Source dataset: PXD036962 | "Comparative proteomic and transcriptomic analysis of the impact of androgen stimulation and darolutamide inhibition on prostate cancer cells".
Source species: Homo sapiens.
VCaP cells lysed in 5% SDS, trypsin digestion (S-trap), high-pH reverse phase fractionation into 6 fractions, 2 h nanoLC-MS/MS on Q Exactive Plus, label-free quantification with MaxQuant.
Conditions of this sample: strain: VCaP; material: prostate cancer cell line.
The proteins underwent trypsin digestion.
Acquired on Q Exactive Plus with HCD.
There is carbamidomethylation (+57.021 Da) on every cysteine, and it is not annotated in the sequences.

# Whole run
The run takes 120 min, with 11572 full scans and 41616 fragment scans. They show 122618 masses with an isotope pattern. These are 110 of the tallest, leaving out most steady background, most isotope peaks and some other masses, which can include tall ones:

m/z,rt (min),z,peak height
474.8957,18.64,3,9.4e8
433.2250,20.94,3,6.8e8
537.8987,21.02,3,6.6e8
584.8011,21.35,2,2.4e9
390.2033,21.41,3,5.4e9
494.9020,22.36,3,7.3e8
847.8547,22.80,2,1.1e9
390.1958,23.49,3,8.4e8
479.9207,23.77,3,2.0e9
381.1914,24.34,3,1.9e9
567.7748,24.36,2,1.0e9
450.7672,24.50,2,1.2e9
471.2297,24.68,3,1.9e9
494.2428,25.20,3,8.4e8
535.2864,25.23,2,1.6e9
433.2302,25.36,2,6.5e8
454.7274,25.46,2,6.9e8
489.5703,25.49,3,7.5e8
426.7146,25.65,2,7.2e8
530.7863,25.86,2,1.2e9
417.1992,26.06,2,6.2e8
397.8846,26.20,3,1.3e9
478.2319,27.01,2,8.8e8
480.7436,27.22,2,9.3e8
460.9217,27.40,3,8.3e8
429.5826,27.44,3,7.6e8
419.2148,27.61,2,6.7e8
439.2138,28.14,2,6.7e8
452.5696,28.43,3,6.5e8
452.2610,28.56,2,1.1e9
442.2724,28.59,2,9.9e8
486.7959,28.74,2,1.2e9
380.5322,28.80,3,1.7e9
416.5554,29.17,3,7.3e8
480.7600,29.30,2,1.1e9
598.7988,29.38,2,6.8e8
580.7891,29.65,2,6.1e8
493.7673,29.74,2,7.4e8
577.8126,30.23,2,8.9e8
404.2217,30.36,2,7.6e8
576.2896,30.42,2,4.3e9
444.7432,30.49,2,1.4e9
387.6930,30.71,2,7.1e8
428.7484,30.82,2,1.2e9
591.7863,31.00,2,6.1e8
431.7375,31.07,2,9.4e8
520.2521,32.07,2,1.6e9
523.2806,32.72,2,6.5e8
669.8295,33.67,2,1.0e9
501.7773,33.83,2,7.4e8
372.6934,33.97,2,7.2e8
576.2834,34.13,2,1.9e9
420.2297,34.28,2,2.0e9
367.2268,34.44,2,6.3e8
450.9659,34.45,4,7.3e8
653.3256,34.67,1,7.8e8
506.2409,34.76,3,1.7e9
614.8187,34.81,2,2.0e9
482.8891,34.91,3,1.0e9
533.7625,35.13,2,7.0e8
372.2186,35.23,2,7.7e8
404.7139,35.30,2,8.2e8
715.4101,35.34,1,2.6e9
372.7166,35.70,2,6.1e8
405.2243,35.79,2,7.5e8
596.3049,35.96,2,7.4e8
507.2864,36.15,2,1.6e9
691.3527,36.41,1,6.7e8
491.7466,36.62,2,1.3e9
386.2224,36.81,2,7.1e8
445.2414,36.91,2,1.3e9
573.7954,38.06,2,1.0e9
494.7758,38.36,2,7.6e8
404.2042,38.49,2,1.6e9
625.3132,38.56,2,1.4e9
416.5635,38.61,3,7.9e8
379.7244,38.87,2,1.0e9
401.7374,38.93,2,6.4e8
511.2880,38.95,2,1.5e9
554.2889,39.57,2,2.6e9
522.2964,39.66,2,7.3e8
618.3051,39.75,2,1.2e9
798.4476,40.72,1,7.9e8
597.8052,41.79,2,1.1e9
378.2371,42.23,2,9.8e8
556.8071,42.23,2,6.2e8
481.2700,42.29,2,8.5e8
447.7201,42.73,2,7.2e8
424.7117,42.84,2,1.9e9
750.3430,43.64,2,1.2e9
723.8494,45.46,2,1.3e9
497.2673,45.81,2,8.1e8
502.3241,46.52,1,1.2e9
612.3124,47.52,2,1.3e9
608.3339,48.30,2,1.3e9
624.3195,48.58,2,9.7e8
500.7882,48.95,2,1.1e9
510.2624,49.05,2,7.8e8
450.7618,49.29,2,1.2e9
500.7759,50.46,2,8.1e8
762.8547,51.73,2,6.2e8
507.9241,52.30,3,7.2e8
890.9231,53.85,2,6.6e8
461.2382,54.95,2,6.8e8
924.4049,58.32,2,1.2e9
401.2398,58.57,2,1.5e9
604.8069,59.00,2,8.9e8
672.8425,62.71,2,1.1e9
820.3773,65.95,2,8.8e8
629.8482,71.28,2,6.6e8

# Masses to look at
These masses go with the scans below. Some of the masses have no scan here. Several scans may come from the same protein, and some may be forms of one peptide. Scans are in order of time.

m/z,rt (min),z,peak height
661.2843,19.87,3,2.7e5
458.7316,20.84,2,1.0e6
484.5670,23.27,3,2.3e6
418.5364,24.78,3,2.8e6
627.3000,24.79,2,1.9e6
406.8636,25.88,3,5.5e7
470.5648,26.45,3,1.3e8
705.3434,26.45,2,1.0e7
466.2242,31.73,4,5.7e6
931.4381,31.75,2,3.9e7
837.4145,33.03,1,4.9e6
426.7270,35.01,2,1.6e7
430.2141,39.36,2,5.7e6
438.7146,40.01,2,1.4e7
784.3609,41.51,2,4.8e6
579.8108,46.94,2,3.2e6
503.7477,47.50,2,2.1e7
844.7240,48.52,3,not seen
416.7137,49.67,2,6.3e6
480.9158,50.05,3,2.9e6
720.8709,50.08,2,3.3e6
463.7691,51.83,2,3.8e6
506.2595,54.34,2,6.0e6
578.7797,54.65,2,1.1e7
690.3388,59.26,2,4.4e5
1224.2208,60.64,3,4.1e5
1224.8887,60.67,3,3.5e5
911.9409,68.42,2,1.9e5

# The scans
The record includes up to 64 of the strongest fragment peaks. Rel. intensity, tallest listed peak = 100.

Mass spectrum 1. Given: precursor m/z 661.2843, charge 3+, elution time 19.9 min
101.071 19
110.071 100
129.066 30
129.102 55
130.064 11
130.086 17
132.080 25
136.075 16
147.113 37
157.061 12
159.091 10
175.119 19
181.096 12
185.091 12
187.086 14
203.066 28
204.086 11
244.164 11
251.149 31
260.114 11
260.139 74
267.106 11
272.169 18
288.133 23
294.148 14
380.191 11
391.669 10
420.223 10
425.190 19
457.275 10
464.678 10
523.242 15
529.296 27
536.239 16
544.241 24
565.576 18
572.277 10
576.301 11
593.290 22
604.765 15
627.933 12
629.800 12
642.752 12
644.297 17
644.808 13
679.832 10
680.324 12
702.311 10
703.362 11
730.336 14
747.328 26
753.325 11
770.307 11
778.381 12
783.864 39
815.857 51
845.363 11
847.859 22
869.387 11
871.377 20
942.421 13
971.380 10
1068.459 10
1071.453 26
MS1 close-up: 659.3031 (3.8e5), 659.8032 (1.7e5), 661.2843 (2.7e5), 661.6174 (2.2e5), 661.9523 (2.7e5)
What each peak is:
101.071  imm. Q
110.071  imm. H
129.102  y1-H2O
130.086  y1-NH3
147.113  y1
159.091  imm. W
260.139  a2
288.133  b2
294.148  y2
425.190  b3
529.296  y5-CH4SO
565.576  y14(3+)
593.290  y5
642.752  b10-H2O(2+)
680.324  y6
703.362  y7-CH4SO
815.857  y14-CH4SO(2+)
847.859  y14(2+)
1068.459  b8
Candidate sequences:
#1 TWHERDQDM(ox)SSPTTM(ox)K [0.90]

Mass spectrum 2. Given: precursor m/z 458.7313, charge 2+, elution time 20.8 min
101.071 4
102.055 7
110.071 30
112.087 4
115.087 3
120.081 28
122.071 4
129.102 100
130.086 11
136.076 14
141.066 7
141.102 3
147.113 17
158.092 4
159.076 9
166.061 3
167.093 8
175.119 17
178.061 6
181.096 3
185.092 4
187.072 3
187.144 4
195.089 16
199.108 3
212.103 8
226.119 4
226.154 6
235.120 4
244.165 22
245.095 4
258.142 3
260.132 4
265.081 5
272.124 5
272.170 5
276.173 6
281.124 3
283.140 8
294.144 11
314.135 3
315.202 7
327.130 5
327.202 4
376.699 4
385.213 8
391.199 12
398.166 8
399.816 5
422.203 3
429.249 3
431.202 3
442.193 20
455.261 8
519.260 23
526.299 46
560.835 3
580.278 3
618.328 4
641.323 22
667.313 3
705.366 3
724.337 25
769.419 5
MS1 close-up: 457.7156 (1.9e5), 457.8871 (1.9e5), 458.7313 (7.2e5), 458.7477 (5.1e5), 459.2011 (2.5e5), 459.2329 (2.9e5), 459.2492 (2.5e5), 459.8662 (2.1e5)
What each peak is:
101.071  imm. Q
129.102  y1-H2O
130.086  y1-NH3
147.113  y1
212.103  b2
258.142  y2-NH3
260.132  y4(2+)
281.124  b3-H2O
422.203  y3
455.261  y4-CH4SO
519.260  y4
618.328  y5
705.366  y6
Candidate sequences:
#1 NPSVPM(ox)QK [0.90]
Looks chimeric with: FKDPNAPK (2+, m/z 458.75): y2 244.165, b2 276.173, y3 315.202, b3 391.199, y4 429.249, y5 526.299, y6 641.323, y7 769.419

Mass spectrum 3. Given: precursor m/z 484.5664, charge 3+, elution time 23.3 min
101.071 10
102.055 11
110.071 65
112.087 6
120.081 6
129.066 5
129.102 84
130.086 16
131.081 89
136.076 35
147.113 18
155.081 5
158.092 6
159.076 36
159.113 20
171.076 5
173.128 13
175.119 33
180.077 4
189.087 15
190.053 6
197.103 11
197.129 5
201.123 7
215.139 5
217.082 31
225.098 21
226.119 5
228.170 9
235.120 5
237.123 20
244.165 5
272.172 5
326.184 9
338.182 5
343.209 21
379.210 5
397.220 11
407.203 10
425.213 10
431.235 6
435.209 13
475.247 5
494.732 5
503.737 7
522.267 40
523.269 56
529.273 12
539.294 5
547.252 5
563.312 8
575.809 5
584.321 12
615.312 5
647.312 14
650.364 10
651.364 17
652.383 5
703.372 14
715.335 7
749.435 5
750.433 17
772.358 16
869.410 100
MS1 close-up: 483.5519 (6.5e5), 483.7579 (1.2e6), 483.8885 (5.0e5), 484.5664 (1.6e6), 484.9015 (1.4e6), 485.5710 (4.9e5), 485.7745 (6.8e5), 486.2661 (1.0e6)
What each peak is:
102.055  imm. E
110.071  imm. H
112.087  imm. R-NH3
131.081  a2
155.081  int. PG
158.092  y1-NH3
159.076  b2
173.128  int. SL-CO
175.119  y1
197.103  int. SH-CO
201.123  int. SL
225.098  int. SH
235.120  int. HP
326.184  y3-NH3
338.182  int. LSH
343.209  y3
425.213  int. SLSH
435.209  y9(2+)
494.732  y10-H2O(2+)
503.737  y10(2+)
529.273  y5
547.252  y11(2+)
647.312  y13(2+)
715.335  y7
772.358  y8
869.410  y9
Candidate sequences:
#1 SASLSHPGGEGEPAR [0.99]

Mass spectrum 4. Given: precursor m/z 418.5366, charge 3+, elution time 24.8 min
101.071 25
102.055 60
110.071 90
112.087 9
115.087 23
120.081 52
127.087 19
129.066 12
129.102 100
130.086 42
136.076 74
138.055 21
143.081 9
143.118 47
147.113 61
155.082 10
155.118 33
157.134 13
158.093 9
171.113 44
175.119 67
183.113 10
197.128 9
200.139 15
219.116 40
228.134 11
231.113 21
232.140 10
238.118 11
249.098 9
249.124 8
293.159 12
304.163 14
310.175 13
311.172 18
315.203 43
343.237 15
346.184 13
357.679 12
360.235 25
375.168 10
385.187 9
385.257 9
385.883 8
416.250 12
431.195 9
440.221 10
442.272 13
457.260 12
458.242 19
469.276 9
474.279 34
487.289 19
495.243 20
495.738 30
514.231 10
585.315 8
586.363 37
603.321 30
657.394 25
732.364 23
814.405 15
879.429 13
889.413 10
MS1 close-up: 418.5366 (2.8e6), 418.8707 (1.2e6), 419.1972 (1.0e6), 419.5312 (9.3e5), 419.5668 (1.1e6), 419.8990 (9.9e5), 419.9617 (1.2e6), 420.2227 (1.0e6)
What each peak is:
101.071  imm. Q
102.055  imm. E
112.087  imm. R-NH3
120.081  imm. F
129.102  y1-H2O
130.086  y1-NH3
147.113  y1
183.113  b2-CH4SO
219.116  a2
293.159  y5-H2O(2+)
311.172  b3-CH4SO
357.679  y6-H2O(2+)
360.235  y3
375.168  b3
440.221  y7(2+)
458.242  b4-CH4SO
474.279  y4
495.243  y8-H2O(2+)
495.738  y8-NH3(2+)
585.315  y5-H2O
603.321  y5
732.364  y6
879.429  y7
Candidate sequences:
#1 M(ox)VQFEENGRK [0.99]

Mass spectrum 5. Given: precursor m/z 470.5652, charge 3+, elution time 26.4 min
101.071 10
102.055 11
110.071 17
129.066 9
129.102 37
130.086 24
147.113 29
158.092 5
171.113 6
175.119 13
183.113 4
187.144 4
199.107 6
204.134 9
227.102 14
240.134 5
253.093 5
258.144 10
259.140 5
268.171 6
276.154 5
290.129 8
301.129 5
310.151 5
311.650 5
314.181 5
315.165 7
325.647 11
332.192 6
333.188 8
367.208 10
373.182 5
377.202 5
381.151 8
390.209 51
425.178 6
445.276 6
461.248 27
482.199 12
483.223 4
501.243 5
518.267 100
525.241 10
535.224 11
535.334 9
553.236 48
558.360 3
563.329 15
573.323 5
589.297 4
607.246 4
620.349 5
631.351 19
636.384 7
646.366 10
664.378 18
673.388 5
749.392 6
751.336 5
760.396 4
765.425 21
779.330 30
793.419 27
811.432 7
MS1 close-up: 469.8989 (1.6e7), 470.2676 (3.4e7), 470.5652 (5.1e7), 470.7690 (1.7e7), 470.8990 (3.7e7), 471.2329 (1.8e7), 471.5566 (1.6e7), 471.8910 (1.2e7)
What each peak is:
101.071  int. GA-CO
102.055  imm. E
110.071  imm. H
129.066  int. GA
158.092  y1-NH3
171.113  int. LG
175.119  y1
199.107  int. PE-CO
227.102  int. PE
253.093  int. HD
259.140  y2-NH3
310.151  b3
325.647  b7(2+)
333.188  y3
373.182  y4-NH3
381.151  int. HDGA
390.209  y4
425.178  b4
461.248  y5
482.199  b5
501.243  y6-NH3
518.267  y6
525.241  a6
535.224  b6-H2O
553.236  b6
631.351  y7
751.336  a8
760.396  y8
779.330  b8
Candidate sequences:
#1 ATHDGAPELGAGGTR [0.99]

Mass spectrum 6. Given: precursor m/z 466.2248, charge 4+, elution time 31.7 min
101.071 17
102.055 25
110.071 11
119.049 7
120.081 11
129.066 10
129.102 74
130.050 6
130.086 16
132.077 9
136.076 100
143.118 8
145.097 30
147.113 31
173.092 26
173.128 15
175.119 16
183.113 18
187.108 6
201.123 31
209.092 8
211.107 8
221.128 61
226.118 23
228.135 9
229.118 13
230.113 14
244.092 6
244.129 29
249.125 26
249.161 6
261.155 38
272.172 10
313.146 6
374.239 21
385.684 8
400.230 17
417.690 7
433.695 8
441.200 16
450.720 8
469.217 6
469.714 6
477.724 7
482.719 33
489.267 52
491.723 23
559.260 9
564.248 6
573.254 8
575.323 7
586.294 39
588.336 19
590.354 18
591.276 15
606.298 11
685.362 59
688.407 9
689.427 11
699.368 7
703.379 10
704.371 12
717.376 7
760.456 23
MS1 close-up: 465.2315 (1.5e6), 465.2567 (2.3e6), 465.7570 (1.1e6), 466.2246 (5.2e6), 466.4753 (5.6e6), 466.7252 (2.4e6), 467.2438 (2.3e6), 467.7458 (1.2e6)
What each peak is:
101.071  a2
102.055  imm. E
110.071  imm. H
129.066  b2
129.102  y1-H2O
130.086  y1-NH3
136.076  imm. Y
147.113  y1
201.123  int. EV-CO
211.107  int. EV-H2O
226.118  b5-H2O(2+)
228.135  int. LN
229.118  int. EV
230.113  int. QT
244.092  b3
244.129  y2-NH3
261.155  y2
374.239  y3
441.200  b8(2+)
482.719  b9-H2O(2+)
489.267  y4
491.723  b9(2+)
564.248  b10-H2O(2+)
573.254  b10(2+)
588.336  y5
606.298  b6
699.368  y6-H2O
717.376  y6
Candidate sequences:
#1 AGDKPHM(ox)QTYEVDLNK [0.99]

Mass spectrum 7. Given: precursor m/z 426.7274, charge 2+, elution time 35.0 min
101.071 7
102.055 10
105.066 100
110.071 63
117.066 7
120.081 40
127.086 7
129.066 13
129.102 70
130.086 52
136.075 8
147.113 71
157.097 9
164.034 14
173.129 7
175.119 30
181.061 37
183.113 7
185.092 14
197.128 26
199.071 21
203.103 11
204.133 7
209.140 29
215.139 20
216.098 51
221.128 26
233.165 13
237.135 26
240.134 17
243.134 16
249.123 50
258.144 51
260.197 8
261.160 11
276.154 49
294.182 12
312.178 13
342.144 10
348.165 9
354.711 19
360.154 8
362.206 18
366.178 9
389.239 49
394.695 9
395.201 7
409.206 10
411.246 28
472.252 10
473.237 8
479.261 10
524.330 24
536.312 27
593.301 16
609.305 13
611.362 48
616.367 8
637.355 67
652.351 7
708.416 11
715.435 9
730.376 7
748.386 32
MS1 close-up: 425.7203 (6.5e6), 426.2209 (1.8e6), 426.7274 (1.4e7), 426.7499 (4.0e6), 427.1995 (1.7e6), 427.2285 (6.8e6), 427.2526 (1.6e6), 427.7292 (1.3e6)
What each peak is:
101.071  imm. Q
102.055  imm. E
120.081  imm. F
129.102  y1-H2O
130.086  y1-NH3
147.113  y1
199.071  b2-NH3
216.098  b2
258.144  y2-H2O
276.154  y2
362.206  int. TFL
389.239  y3
536.312  y4
637.355  y5
748.386  y6-NH3
Candidate sequences:
#1 SQTFLEK [0.99]

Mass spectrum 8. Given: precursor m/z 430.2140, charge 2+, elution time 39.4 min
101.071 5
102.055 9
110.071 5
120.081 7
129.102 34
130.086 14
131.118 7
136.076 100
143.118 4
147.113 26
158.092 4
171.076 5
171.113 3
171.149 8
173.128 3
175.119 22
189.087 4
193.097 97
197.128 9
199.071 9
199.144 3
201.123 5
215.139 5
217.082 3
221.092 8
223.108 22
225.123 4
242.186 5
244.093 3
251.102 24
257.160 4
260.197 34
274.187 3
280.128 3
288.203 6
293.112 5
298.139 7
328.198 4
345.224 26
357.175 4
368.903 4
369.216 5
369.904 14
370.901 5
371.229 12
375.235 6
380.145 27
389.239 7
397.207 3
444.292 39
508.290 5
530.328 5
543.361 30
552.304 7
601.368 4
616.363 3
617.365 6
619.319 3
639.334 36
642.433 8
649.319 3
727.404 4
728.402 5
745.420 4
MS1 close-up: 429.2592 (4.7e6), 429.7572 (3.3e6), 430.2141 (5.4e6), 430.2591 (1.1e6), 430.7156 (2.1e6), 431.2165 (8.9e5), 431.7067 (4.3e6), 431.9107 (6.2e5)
What each peak is:
102.055  imm. E
129.102  y1-H2O
130.086  y1-NH3
136.076  imm. Y
147.113  y1
193.097  a2
221.092  b2
223.108  int. YS-CO
242.186  y2-H2O
251.102  int. YS
260.197  y2
280.128  a3
293.112  int. YE
371.229  y3-H2O
380.145  int. SYE
389.239  y3
552.304  y4
639.334  y5
Candidate sequences:
#1 GYSYELK [0.99]

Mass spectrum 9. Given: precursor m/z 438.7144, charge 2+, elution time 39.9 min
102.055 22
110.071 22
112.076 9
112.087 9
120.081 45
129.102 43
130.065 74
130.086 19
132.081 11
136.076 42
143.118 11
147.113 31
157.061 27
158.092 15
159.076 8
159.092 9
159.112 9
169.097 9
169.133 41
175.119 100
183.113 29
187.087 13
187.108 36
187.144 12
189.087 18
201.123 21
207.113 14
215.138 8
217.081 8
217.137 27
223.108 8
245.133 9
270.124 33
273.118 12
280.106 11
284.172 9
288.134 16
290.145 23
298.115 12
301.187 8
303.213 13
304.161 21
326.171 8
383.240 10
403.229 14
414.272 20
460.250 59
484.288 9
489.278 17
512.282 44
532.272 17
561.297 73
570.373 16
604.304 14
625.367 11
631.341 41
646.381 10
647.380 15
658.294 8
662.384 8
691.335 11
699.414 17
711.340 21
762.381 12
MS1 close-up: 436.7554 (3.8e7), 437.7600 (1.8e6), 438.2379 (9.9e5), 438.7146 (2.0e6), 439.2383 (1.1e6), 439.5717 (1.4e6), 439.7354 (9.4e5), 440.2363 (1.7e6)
What each peak is:
102.055  a1
112.087  imm. R-NH3
158.092  y1-NH3
159.092  imm. W
175.119  y1
273.118  y2-NH3
288.134  a2
290.145  y2
298.115  b2-H2O
403.229  y3
460.250  y4
561.297  y5
Candidate sequences:
#1 EWTGIDR [0.98]

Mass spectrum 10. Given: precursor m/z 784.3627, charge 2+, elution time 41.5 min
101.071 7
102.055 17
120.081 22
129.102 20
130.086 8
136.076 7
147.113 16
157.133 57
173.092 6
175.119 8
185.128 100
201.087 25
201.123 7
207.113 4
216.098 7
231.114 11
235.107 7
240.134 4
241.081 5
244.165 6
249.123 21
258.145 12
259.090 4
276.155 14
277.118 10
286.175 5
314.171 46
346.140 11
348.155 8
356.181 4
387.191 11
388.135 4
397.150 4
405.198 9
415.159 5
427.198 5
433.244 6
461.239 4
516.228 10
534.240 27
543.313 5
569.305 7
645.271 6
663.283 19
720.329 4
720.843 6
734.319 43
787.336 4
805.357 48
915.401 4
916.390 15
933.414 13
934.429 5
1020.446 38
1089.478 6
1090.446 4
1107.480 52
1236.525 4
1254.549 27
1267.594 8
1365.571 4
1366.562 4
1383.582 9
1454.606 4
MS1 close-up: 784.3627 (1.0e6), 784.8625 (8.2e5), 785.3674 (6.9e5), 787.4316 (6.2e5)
What each peak is:
101.071  imm. Q
102.055  imm. E
120.081  imm. F
129.102  y1-H2O
130.086  y1-NH3
147.113  y1
157.133  a2
173.092  int. AE-CO
185.128  b2
201.087  int. AE
207.113  int. FS-CO
216.098  int. SQ
235.107  int. FS
241.081  int. EE-H2O
249.123  int. EF-CO
258.145  y2-H2O
259.090  int. EE
276.155  y2
277.118  int. EF
286.175  a3
314.171  b3
348.155  int. AEF
387.191  y3-H2O
388.135  int. EEE
405.198  y3
433.244  a4
461.239  b4
516.228  y4-H2O
534.240  y4
645.271  y5-H2O
663.283  y5
734.319  y6
805.357  y7
915.401  y8-H2O
916.390  y8-NH3
933.414  y8
1020.446  y9
1090.446  y10-NH3
1107.480  y10
1236.525  y11-H2O
1254.549  y11
1365.571  y12-H2O
1366.562  y12-NH3
1383.582  y12
Candidate sequences:
#1 LAEFSSQAAEEEEK [0.99]

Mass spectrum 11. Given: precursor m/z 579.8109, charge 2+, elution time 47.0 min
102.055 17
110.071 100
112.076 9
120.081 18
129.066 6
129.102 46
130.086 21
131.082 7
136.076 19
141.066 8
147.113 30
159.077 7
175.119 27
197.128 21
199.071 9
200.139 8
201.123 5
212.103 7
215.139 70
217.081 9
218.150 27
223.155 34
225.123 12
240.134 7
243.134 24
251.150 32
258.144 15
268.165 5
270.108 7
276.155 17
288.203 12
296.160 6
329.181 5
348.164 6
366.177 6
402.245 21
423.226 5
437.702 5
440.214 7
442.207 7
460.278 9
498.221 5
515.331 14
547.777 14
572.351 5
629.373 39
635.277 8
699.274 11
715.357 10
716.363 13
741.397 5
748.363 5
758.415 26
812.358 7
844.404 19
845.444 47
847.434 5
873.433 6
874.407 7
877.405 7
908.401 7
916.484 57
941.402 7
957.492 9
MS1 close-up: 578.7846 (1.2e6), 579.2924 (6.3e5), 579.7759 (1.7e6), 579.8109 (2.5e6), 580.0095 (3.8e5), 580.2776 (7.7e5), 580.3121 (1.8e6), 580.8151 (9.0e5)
What each peak is:
102.055  a1
175.119  y1
215.139  a2
225.123  b2-H2O
243.134  b2
288.203  y2
296.160  b3-H2O
402.245  y3
423.226  y7(2+)
515.331  y4
629.373  y5
758.415  y6
845.444  y7
916.484  y8
Candidate sequences:
#1 ELASENINLR [0.99]

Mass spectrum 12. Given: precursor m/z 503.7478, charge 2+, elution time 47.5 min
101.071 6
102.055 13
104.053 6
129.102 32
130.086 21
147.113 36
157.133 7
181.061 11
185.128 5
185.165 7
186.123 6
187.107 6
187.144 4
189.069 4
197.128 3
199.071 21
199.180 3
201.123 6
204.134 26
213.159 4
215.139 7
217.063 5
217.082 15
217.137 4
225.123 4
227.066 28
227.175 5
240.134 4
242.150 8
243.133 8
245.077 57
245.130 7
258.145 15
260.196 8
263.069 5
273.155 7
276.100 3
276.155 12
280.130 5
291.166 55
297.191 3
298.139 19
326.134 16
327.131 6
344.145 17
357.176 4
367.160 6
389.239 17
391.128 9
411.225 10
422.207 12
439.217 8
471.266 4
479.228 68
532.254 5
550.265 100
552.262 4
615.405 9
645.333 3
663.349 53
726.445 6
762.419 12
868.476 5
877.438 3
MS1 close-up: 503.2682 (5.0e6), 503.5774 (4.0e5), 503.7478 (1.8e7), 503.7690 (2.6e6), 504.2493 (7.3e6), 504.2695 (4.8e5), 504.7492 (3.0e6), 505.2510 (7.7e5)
What each peak is:
102.055  a1
104.053  imm. M
129.102  y1-H2O
130.086  y1-NH3
147.113  y1
157.133  int. LA-CO
185.128  int. LA
185.165  int. VL-CO
186.123  y2-H2O
187.107  y2-NH3
189.069  int. GM
204.134  y2
213.159  int. VL
217.082  a2
227.066  b2-H2O
242.150  int. LAG
245.077  b2
273.155  y3-H2O
276.100  int. GMS
291.166  y3
326.134  b3-H2O
344.145  b3
422.207  y4
439.217  b4-H2O
479.228  y5
532.254  y6-H2O
550.265  y6
645.333  y7-H2O
663.349  y7
762.419  y8
877.438  y9
Candidate sequences:
#1 EDVLAGMSGK [0.99]

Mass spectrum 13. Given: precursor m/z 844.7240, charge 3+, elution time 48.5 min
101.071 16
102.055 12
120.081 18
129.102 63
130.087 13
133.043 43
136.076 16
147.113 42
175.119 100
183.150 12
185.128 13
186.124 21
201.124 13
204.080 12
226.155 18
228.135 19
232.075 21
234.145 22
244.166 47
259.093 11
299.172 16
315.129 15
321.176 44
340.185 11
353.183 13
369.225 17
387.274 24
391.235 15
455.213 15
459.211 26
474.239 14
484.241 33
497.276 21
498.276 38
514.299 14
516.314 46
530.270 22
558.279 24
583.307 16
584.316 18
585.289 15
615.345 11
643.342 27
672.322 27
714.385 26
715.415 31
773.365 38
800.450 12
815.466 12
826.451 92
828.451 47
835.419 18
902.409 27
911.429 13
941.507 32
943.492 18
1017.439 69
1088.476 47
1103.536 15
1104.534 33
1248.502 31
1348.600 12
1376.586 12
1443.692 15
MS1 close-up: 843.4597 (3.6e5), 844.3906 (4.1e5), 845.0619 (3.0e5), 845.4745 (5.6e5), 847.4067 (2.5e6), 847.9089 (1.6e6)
What each peak is:
101.071  imm. Q
102.055  imm. E
129.102  y1-H2O
130.087  y1-NH3
133.043  imm. C(cam)
136.076  imm. Y
147.113  y1
234.145  y2
299.172  int. ALN
315.129  int. GEQ
321.176  y3
484.241  y4
585.289  y5
615.345  a6
643.342  b6
672.322  y6
714.385  b7
773.365  y7
902.409  y8
941.507  b9
1017.439  y9
1088.476  y10
1248.502  y11
1443.692  b14
Candidate sequences:
#1 SKGEQIALNVDGACADETSTYSSK selected as M+1 [0.99]

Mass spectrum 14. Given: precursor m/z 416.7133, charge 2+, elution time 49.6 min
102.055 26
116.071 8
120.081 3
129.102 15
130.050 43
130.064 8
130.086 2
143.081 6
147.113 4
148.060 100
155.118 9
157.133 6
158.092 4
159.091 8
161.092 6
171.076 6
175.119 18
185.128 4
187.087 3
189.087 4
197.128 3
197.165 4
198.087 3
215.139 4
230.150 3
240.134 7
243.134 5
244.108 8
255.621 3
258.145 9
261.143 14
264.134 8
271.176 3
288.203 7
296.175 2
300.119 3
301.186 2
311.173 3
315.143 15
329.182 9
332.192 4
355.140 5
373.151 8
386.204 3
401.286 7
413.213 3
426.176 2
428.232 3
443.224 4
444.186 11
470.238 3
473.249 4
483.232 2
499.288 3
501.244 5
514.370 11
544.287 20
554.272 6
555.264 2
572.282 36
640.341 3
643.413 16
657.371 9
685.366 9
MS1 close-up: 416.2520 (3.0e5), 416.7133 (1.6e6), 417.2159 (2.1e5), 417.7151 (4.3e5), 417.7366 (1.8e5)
What each peak is:
102.055  imm. E
130.050  y1-H2O
148.060  y1
157.133  int. AL-CO
159.091  imm. W
185.128  int. AL
230.150  a2
240.134  b2-H2O
243.134  y2-H2O
244.108  int. GW
258.145  b2
261.143  y2
315.143  int. GWA
355.140  int. EGW-H2O
373.151  int. EGW
428.232  int. GWAL
444.186  int. EGWA
473.249  a4
483.232  b4-H2O
501.244  b4
544.287  a5
554.272  b5-H2O
572.282  b5
657.371  a6
685.366  b6
Candidate sequences:
#1 KEGWALE [0.95]

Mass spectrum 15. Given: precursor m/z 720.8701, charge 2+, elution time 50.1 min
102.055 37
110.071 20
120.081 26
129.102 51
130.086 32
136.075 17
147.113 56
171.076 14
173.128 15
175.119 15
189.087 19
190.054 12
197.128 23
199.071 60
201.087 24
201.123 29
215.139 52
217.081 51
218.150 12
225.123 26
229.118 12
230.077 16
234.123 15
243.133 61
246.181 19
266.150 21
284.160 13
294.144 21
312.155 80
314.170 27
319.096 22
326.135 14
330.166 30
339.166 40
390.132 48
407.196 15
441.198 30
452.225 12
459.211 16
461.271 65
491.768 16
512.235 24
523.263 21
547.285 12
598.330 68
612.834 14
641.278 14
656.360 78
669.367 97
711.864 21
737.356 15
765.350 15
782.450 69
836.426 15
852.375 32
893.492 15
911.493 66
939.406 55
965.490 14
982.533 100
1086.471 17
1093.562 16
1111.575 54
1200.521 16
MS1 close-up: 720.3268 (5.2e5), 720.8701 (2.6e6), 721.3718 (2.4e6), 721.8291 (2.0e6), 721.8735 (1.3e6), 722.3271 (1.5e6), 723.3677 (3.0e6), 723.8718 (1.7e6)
What each peak is:
102.055  a1
110.071  imm. H
129.102  y1-H2O
130.086  y1-NH3
147.113  y1
173.128  int. SL-CO
189.087  a2
199.071  b2-H2O
201.087  int. EA
201.123  int. SL
217.081  b2
246.181  y2
312.155  b3-H2O
314.170  int. LEA
330.166  b3
441.198  b4-H2O
452.225  int. HSQV
459.211  b4
461.271  y4
491.768  y9(2+)
512.235  b5-H2O
547.285  y10-H2O(2+)
598.330  y5
612.834  y11(2+)
641.278  b6-H2O
669.367  y6
711.864  prec-H2O(2+)
782.450  y7
893.492  y8-H2O
911.493  y8
982.533  y9
1093.562  y10-H2O
1111.575  y10
Candidate sequences:
#1 ESLEAEIAHSQVK [0.99]
Looks chimeric with: ELNFSSTEQMEK (2+, m/z 721.83): b2 243.133, y3 407.196, y7 852.375, y8 939.406, y9 1086.471, y10 1200.521

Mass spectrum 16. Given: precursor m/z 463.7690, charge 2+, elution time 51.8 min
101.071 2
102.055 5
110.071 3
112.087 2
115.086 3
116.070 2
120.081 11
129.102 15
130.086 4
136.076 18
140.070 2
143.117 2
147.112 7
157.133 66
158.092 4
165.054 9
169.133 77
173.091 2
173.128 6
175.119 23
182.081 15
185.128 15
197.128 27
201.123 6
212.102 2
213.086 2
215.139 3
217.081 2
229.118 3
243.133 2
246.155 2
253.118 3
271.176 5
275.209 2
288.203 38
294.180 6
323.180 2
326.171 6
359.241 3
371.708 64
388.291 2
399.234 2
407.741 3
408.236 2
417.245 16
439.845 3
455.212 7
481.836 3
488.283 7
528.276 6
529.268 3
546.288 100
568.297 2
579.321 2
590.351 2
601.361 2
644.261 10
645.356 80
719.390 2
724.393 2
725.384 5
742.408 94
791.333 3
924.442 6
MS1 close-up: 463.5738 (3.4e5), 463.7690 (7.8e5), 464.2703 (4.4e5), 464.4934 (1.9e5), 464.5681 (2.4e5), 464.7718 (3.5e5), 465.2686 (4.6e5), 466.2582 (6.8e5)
What each peak is:
102.055  imm. E
112.087  imm. R-NH3
157.133  a2
158.092  y1-NH3
169.133  int. PV-CO
175.119  y1
185.128  b2
197.128  int. PV
201.123  int. VE-CO
215.139  int. EL-CO
229.118  int. VE
243.133  int. EL
271.176  y2-NH3
288.203  y2
323.180  y5(2+)
326.171  int. PVE
371.708  y6(2+)
399.234  y3-H2O
417.245  y3
455.212  int. PVEE
528.276  y4-H2O
546.288  y4
568.297  int. PVEEL
645.356  y5
724.393  y6-H2O
725.384  y6-NH3
742.408  y6
Candidate sequences:
#1 ALPVEELR [0.99]

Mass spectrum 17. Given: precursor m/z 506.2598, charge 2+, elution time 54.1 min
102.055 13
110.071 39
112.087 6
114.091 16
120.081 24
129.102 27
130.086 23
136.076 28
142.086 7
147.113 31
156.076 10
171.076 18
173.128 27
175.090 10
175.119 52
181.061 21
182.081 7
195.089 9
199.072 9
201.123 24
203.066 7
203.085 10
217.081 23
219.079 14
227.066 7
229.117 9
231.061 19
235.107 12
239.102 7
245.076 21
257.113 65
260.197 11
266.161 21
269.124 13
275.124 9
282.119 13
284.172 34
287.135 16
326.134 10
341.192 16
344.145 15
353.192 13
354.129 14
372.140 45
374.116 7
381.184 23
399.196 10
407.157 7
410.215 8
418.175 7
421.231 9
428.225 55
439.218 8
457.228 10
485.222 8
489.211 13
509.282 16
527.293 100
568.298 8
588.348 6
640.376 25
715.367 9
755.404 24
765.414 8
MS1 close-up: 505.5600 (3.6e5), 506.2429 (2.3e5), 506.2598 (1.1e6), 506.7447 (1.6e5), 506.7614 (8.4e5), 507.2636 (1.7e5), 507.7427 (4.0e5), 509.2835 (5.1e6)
What each peak is:
110.071  imm. H
114.091  a1
129.102  y1-H2O
130.086  y1-NH3
142.086  b1
147.113  y1
195.089  int. GH
203.066  int. DD-CO
229.117  a2
231.061  int. DD
239.102  b2-H2O
257.113  b2
266.161  y2-H2O
282.119  int. SGH
284.172  y2
341.192  y3
344.145  a3
354.129  b3-H2O
372.140  b3
410.215  y4-H2O
428.225  y4
457.228  a4
485.222  b4
509.282  y5-H2O
527.293  y5
640.376  y6
755.404  y7
Candidate sequences:
#1 (fo)-IDDIVSGHK [0.85]
#2 something unlisted [0.15]

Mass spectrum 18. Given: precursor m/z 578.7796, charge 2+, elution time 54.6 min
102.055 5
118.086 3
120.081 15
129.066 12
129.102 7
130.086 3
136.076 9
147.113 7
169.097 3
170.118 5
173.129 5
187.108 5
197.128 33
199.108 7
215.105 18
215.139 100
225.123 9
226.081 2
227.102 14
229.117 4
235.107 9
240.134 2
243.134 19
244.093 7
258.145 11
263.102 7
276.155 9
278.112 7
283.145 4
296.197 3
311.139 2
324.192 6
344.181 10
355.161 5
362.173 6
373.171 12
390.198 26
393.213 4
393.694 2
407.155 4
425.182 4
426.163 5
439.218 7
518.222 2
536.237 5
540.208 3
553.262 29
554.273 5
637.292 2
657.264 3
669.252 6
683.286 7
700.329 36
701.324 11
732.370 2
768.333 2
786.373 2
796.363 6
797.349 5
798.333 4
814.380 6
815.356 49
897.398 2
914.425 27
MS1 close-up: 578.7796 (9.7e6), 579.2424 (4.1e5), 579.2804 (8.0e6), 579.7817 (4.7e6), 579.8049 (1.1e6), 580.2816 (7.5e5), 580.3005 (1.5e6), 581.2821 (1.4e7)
What each peak is:
102.055  a1
120.081  imm. F
129.102  y1-H2O
130.086  y1-NH3
136.076  imm. Y
147.113  y1
215.139  a2
225.123  b2-H2O
226.081  int. NE-H2O
235.107  int. DF-CO
243.134  b2
244.093  int. NE
258.145  y2-H2O
263.102  int. DF
276.155  y2
278.112  int. YN
283.145  int. FY-CO
311.139  int. FY
324.192  b3-H2O
362.173  int. VDF
373.171  y3-NH3
390.198  y3
407.155  int. YNE
425.182  int. FYN
426.163  int. DFY
439.218  b4-H2O
536.237  y4-NH3
540.208  int. DFYN
553.262  y4
700.329  y5
797.349  y6-H2O
798.333  y6-NH3
815.356  y6
897.398  y7-NH3
914.425  y7
Candidate sequences:
#1 EIVDFYNEK [0.99]

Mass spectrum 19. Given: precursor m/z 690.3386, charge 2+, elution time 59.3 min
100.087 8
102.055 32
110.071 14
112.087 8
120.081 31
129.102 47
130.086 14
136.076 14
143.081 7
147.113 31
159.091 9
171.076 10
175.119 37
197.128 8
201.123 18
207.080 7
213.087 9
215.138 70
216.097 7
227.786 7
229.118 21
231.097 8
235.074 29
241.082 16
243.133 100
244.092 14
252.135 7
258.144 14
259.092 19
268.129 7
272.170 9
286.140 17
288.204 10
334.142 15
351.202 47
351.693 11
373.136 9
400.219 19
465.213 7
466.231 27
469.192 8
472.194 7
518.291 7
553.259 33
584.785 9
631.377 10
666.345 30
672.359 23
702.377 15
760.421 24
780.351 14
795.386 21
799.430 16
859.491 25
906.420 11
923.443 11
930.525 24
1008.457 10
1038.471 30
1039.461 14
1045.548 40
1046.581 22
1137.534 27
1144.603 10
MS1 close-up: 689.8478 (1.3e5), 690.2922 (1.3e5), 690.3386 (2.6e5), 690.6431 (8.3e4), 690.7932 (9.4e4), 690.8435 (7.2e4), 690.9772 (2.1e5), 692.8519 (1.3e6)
What each peak is:
102.055  imm. E
120.081  imm. F
129.102  y1-H2O
130.086  y1-NH3
147.113  y1
215.138  a2
243.133  b2
351.202  y3
373.136  int. DQE
466.231  y4
553.259  y5
666.345  y6
795.386  y7
906.420  y8-NH3
923.443  y8
1038.471  y9
1137.534  y10
Candidate sequences:
#1 LEVDQELSN(deam)GFK [0.99]

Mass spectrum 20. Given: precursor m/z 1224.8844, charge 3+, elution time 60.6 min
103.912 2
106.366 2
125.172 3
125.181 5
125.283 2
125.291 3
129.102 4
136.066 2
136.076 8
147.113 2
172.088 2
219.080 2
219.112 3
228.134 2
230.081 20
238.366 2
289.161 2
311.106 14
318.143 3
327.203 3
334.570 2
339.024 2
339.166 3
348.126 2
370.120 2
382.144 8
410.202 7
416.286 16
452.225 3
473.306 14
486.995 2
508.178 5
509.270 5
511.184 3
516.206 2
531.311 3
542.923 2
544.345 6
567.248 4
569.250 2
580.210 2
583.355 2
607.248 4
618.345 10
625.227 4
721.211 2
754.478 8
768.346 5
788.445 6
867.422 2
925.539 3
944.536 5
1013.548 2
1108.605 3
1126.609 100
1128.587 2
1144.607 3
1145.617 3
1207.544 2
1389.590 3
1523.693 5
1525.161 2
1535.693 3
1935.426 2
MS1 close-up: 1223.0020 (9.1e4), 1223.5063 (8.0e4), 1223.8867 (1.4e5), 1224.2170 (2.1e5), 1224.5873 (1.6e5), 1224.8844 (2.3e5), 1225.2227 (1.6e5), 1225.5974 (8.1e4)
What each peak is:
129.102  y1-H2O
136.076  imm. Y
147.113  y1
228.134  int. AGV
311.106  b2
318.143  b3-CH4SO
327.203  int. VVQ
382.144  b3
473.306  y4
511.184  b4
544.345  y5
625.227  b5
754.478  y7
1128.587  y11
1389.590  b13-NH3
1523.693  y28(2+)
Candidate sequences:
#1 YM(ox)AENPTAGVVQEEEEDNLEYDSDGN(deam)PIAPTKK selected as M+2 [0.50]
#2 YM(ox)AENPTAGVVQEEEEDN(deam)LEYDSDGNPIAPTKK selected as M+2 [0.30]
#3 YM(ox)AENPTAGVVQ(deam)EEEEDNLEYDSDGNPIAPTKK selected as M+2 [0.10]
#4 YM(ox)AENPTAGVVQEEEEDNLEYDSDGNPIAPTKK selected as M+3 [0.05]
The extra dalton could be deamidation or an isotope peak.

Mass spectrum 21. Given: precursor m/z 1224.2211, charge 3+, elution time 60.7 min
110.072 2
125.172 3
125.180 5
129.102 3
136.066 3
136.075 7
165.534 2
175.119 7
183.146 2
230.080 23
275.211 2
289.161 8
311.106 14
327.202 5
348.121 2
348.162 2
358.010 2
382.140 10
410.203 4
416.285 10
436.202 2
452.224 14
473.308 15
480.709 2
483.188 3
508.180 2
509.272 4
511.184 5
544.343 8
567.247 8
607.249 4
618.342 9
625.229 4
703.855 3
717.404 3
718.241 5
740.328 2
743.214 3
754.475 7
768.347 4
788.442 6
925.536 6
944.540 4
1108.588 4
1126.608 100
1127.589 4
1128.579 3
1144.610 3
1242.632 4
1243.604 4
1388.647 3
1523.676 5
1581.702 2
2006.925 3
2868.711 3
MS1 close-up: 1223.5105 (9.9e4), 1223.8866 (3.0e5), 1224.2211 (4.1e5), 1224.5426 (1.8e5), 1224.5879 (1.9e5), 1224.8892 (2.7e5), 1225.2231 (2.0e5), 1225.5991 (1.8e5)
What each peak is:
129.102  y1-H2O
136.075  imm. Y
275.211  y2
311.106  b2
327.202  int. VVQ
348.121  int. M(ox)AE
382.140  b3
473.308  y4
483.188  a4
511.184  b4
544.343  y5
625.229  b5
754.475  y7
925.536  y9
1127.589  y11
1242.632  y12
1388.647  y25(2+)
Candidate sequences:
#1 YM(ox)AENPTAGVVQEEEEDNLEYDSDGNPIAPTKK selected as M+1 [0.90]

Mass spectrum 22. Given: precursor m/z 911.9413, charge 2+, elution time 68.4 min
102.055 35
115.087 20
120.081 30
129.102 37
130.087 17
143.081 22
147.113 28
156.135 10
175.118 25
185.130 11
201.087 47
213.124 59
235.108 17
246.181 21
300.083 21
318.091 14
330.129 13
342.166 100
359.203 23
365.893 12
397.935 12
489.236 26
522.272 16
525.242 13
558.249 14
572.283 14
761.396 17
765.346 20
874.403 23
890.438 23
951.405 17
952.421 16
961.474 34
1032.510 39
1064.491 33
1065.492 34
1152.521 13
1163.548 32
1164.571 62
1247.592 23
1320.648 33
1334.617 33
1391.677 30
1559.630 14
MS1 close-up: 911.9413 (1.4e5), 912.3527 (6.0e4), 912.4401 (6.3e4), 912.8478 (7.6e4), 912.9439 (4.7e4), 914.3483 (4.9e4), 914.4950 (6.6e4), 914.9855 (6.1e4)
What each peak is:
102.055  imm. E
115.087  int. AA-CO
120.081  imm. F
129.102  y1-H2O
130.087  y1-NH3
143.081  int. AA
147.113  y1
185.130  a2
201.087  int. AE
213.124  b2
246.181  y2
330.129  int. AEE
342.166  b3
489.236  b4
558.249  b5-H2O
572.283  y10-NH3(2+)
761.396  y6
890.438  y7
961.474  y8
1032.510  y9
1247.592  y11
1334.617  y12
Candidate sequences:
#1 (fo)-LAEFSSQAAEEEEKVK [0.85]
#2 something unlisted [0.15]

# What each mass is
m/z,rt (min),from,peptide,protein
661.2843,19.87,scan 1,TWHERDQDM(ox)SSPTTM(ox)K,NFIB
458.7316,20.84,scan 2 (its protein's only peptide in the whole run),NPSVPM(ox)QK,NMT2 (rests on one peptide)
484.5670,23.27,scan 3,SASLSHPGGEGEPAR,SHROOM1
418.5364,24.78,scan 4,M(ox)VQFEENGRK,CCT3
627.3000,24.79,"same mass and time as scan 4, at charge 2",M(ox)VQFEENGRK,CCT3
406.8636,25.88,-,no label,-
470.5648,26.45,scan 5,ATHDGAPELGAGGTR,HDHD5
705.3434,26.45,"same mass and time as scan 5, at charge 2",ATHDGAPELGAGGTR,HDHD5
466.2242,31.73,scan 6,AGDKPHM(ox)QTYEVDLNK,SDHB
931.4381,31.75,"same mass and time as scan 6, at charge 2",AGDKPHM(ox)QTYEVDLNK,SDHB
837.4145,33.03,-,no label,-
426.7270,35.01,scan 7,SQTFLEK,TOR1AIP1
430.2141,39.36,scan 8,GYSYELK,VAV2
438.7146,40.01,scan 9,EWTGIDR,RRP1
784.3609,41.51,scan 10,LAEFSSQAAEEEEK,MYH14
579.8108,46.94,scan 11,ELASENINLR,PHLDB2
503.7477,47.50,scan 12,EDVLAGMSGK,TOP2B
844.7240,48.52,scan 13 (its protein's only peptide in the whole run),SKGEQIALNVDGACADETSTYSSK selected as M+1,POLR3E (rests on one peptide)
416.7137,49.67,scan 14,KEGWALE,HDHD5
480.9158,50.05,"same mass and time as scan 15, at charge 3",ESLEAEIAHSQVK,IFT74
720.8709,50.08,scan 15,ESLEAEIAHSQVK,IFT74
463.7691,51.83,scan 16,ALPVEELR,SHROOM1
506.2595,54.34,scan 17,(fo)-IDDIVSGHK,CCT3
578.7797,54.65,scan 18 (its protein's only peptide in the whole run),EIVDFYNEK,SI (rests on one peptide)
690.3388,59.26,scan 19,LEVDQELSN(deam)GFK,TOR1AIP1
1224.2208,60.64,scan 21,YM(ox)AENPTAGVVQEEEEDNLEYDSDGNPIAPTKK selected as M+1,DDX42
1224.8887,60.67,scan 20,YM(ox)AENPTAGVVQEEEEDNLEYDSDGN(deam)PIAPTKK selected as M+2 (uncertain),DDX42
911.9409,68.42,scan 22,(fo)-LAEFSSQAAEEEEKVK,MYH14

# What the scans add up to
- Scans 3 and 16: 2 peptides of Protein Shroom1 (SHROOM1, Q2M3G4). These scans cover residues 186-200 and 780-787 of its 852 residues.
- Scans 4 and 17: 2 peptides of T-complex protein 1 subunit gamma (CCT3, P49368). These scans cover residues 182-191 and 519-527 of its 545 residues.
- Scans 5 and 14: 2 peptides of Haloacid dehalogenase-like hydrolase domain-containing 5 (HDHD5, Q9BXW7). These scans cover residues 332-346 and 417-423 of its 423 residues.
- Scans 7 and 19: 2 peptides of Torsin-1A-interacting protein 1 (TOR1AIP1, Q5JTV8). These scans cover residues 390-396 and 459-470 of its 583 residues.
- Scans 10 and 22: 2 peptides of Myosin-14 (MYH14, Q7Z406). These scans cover residues 1025-1040 of its 1995 residues.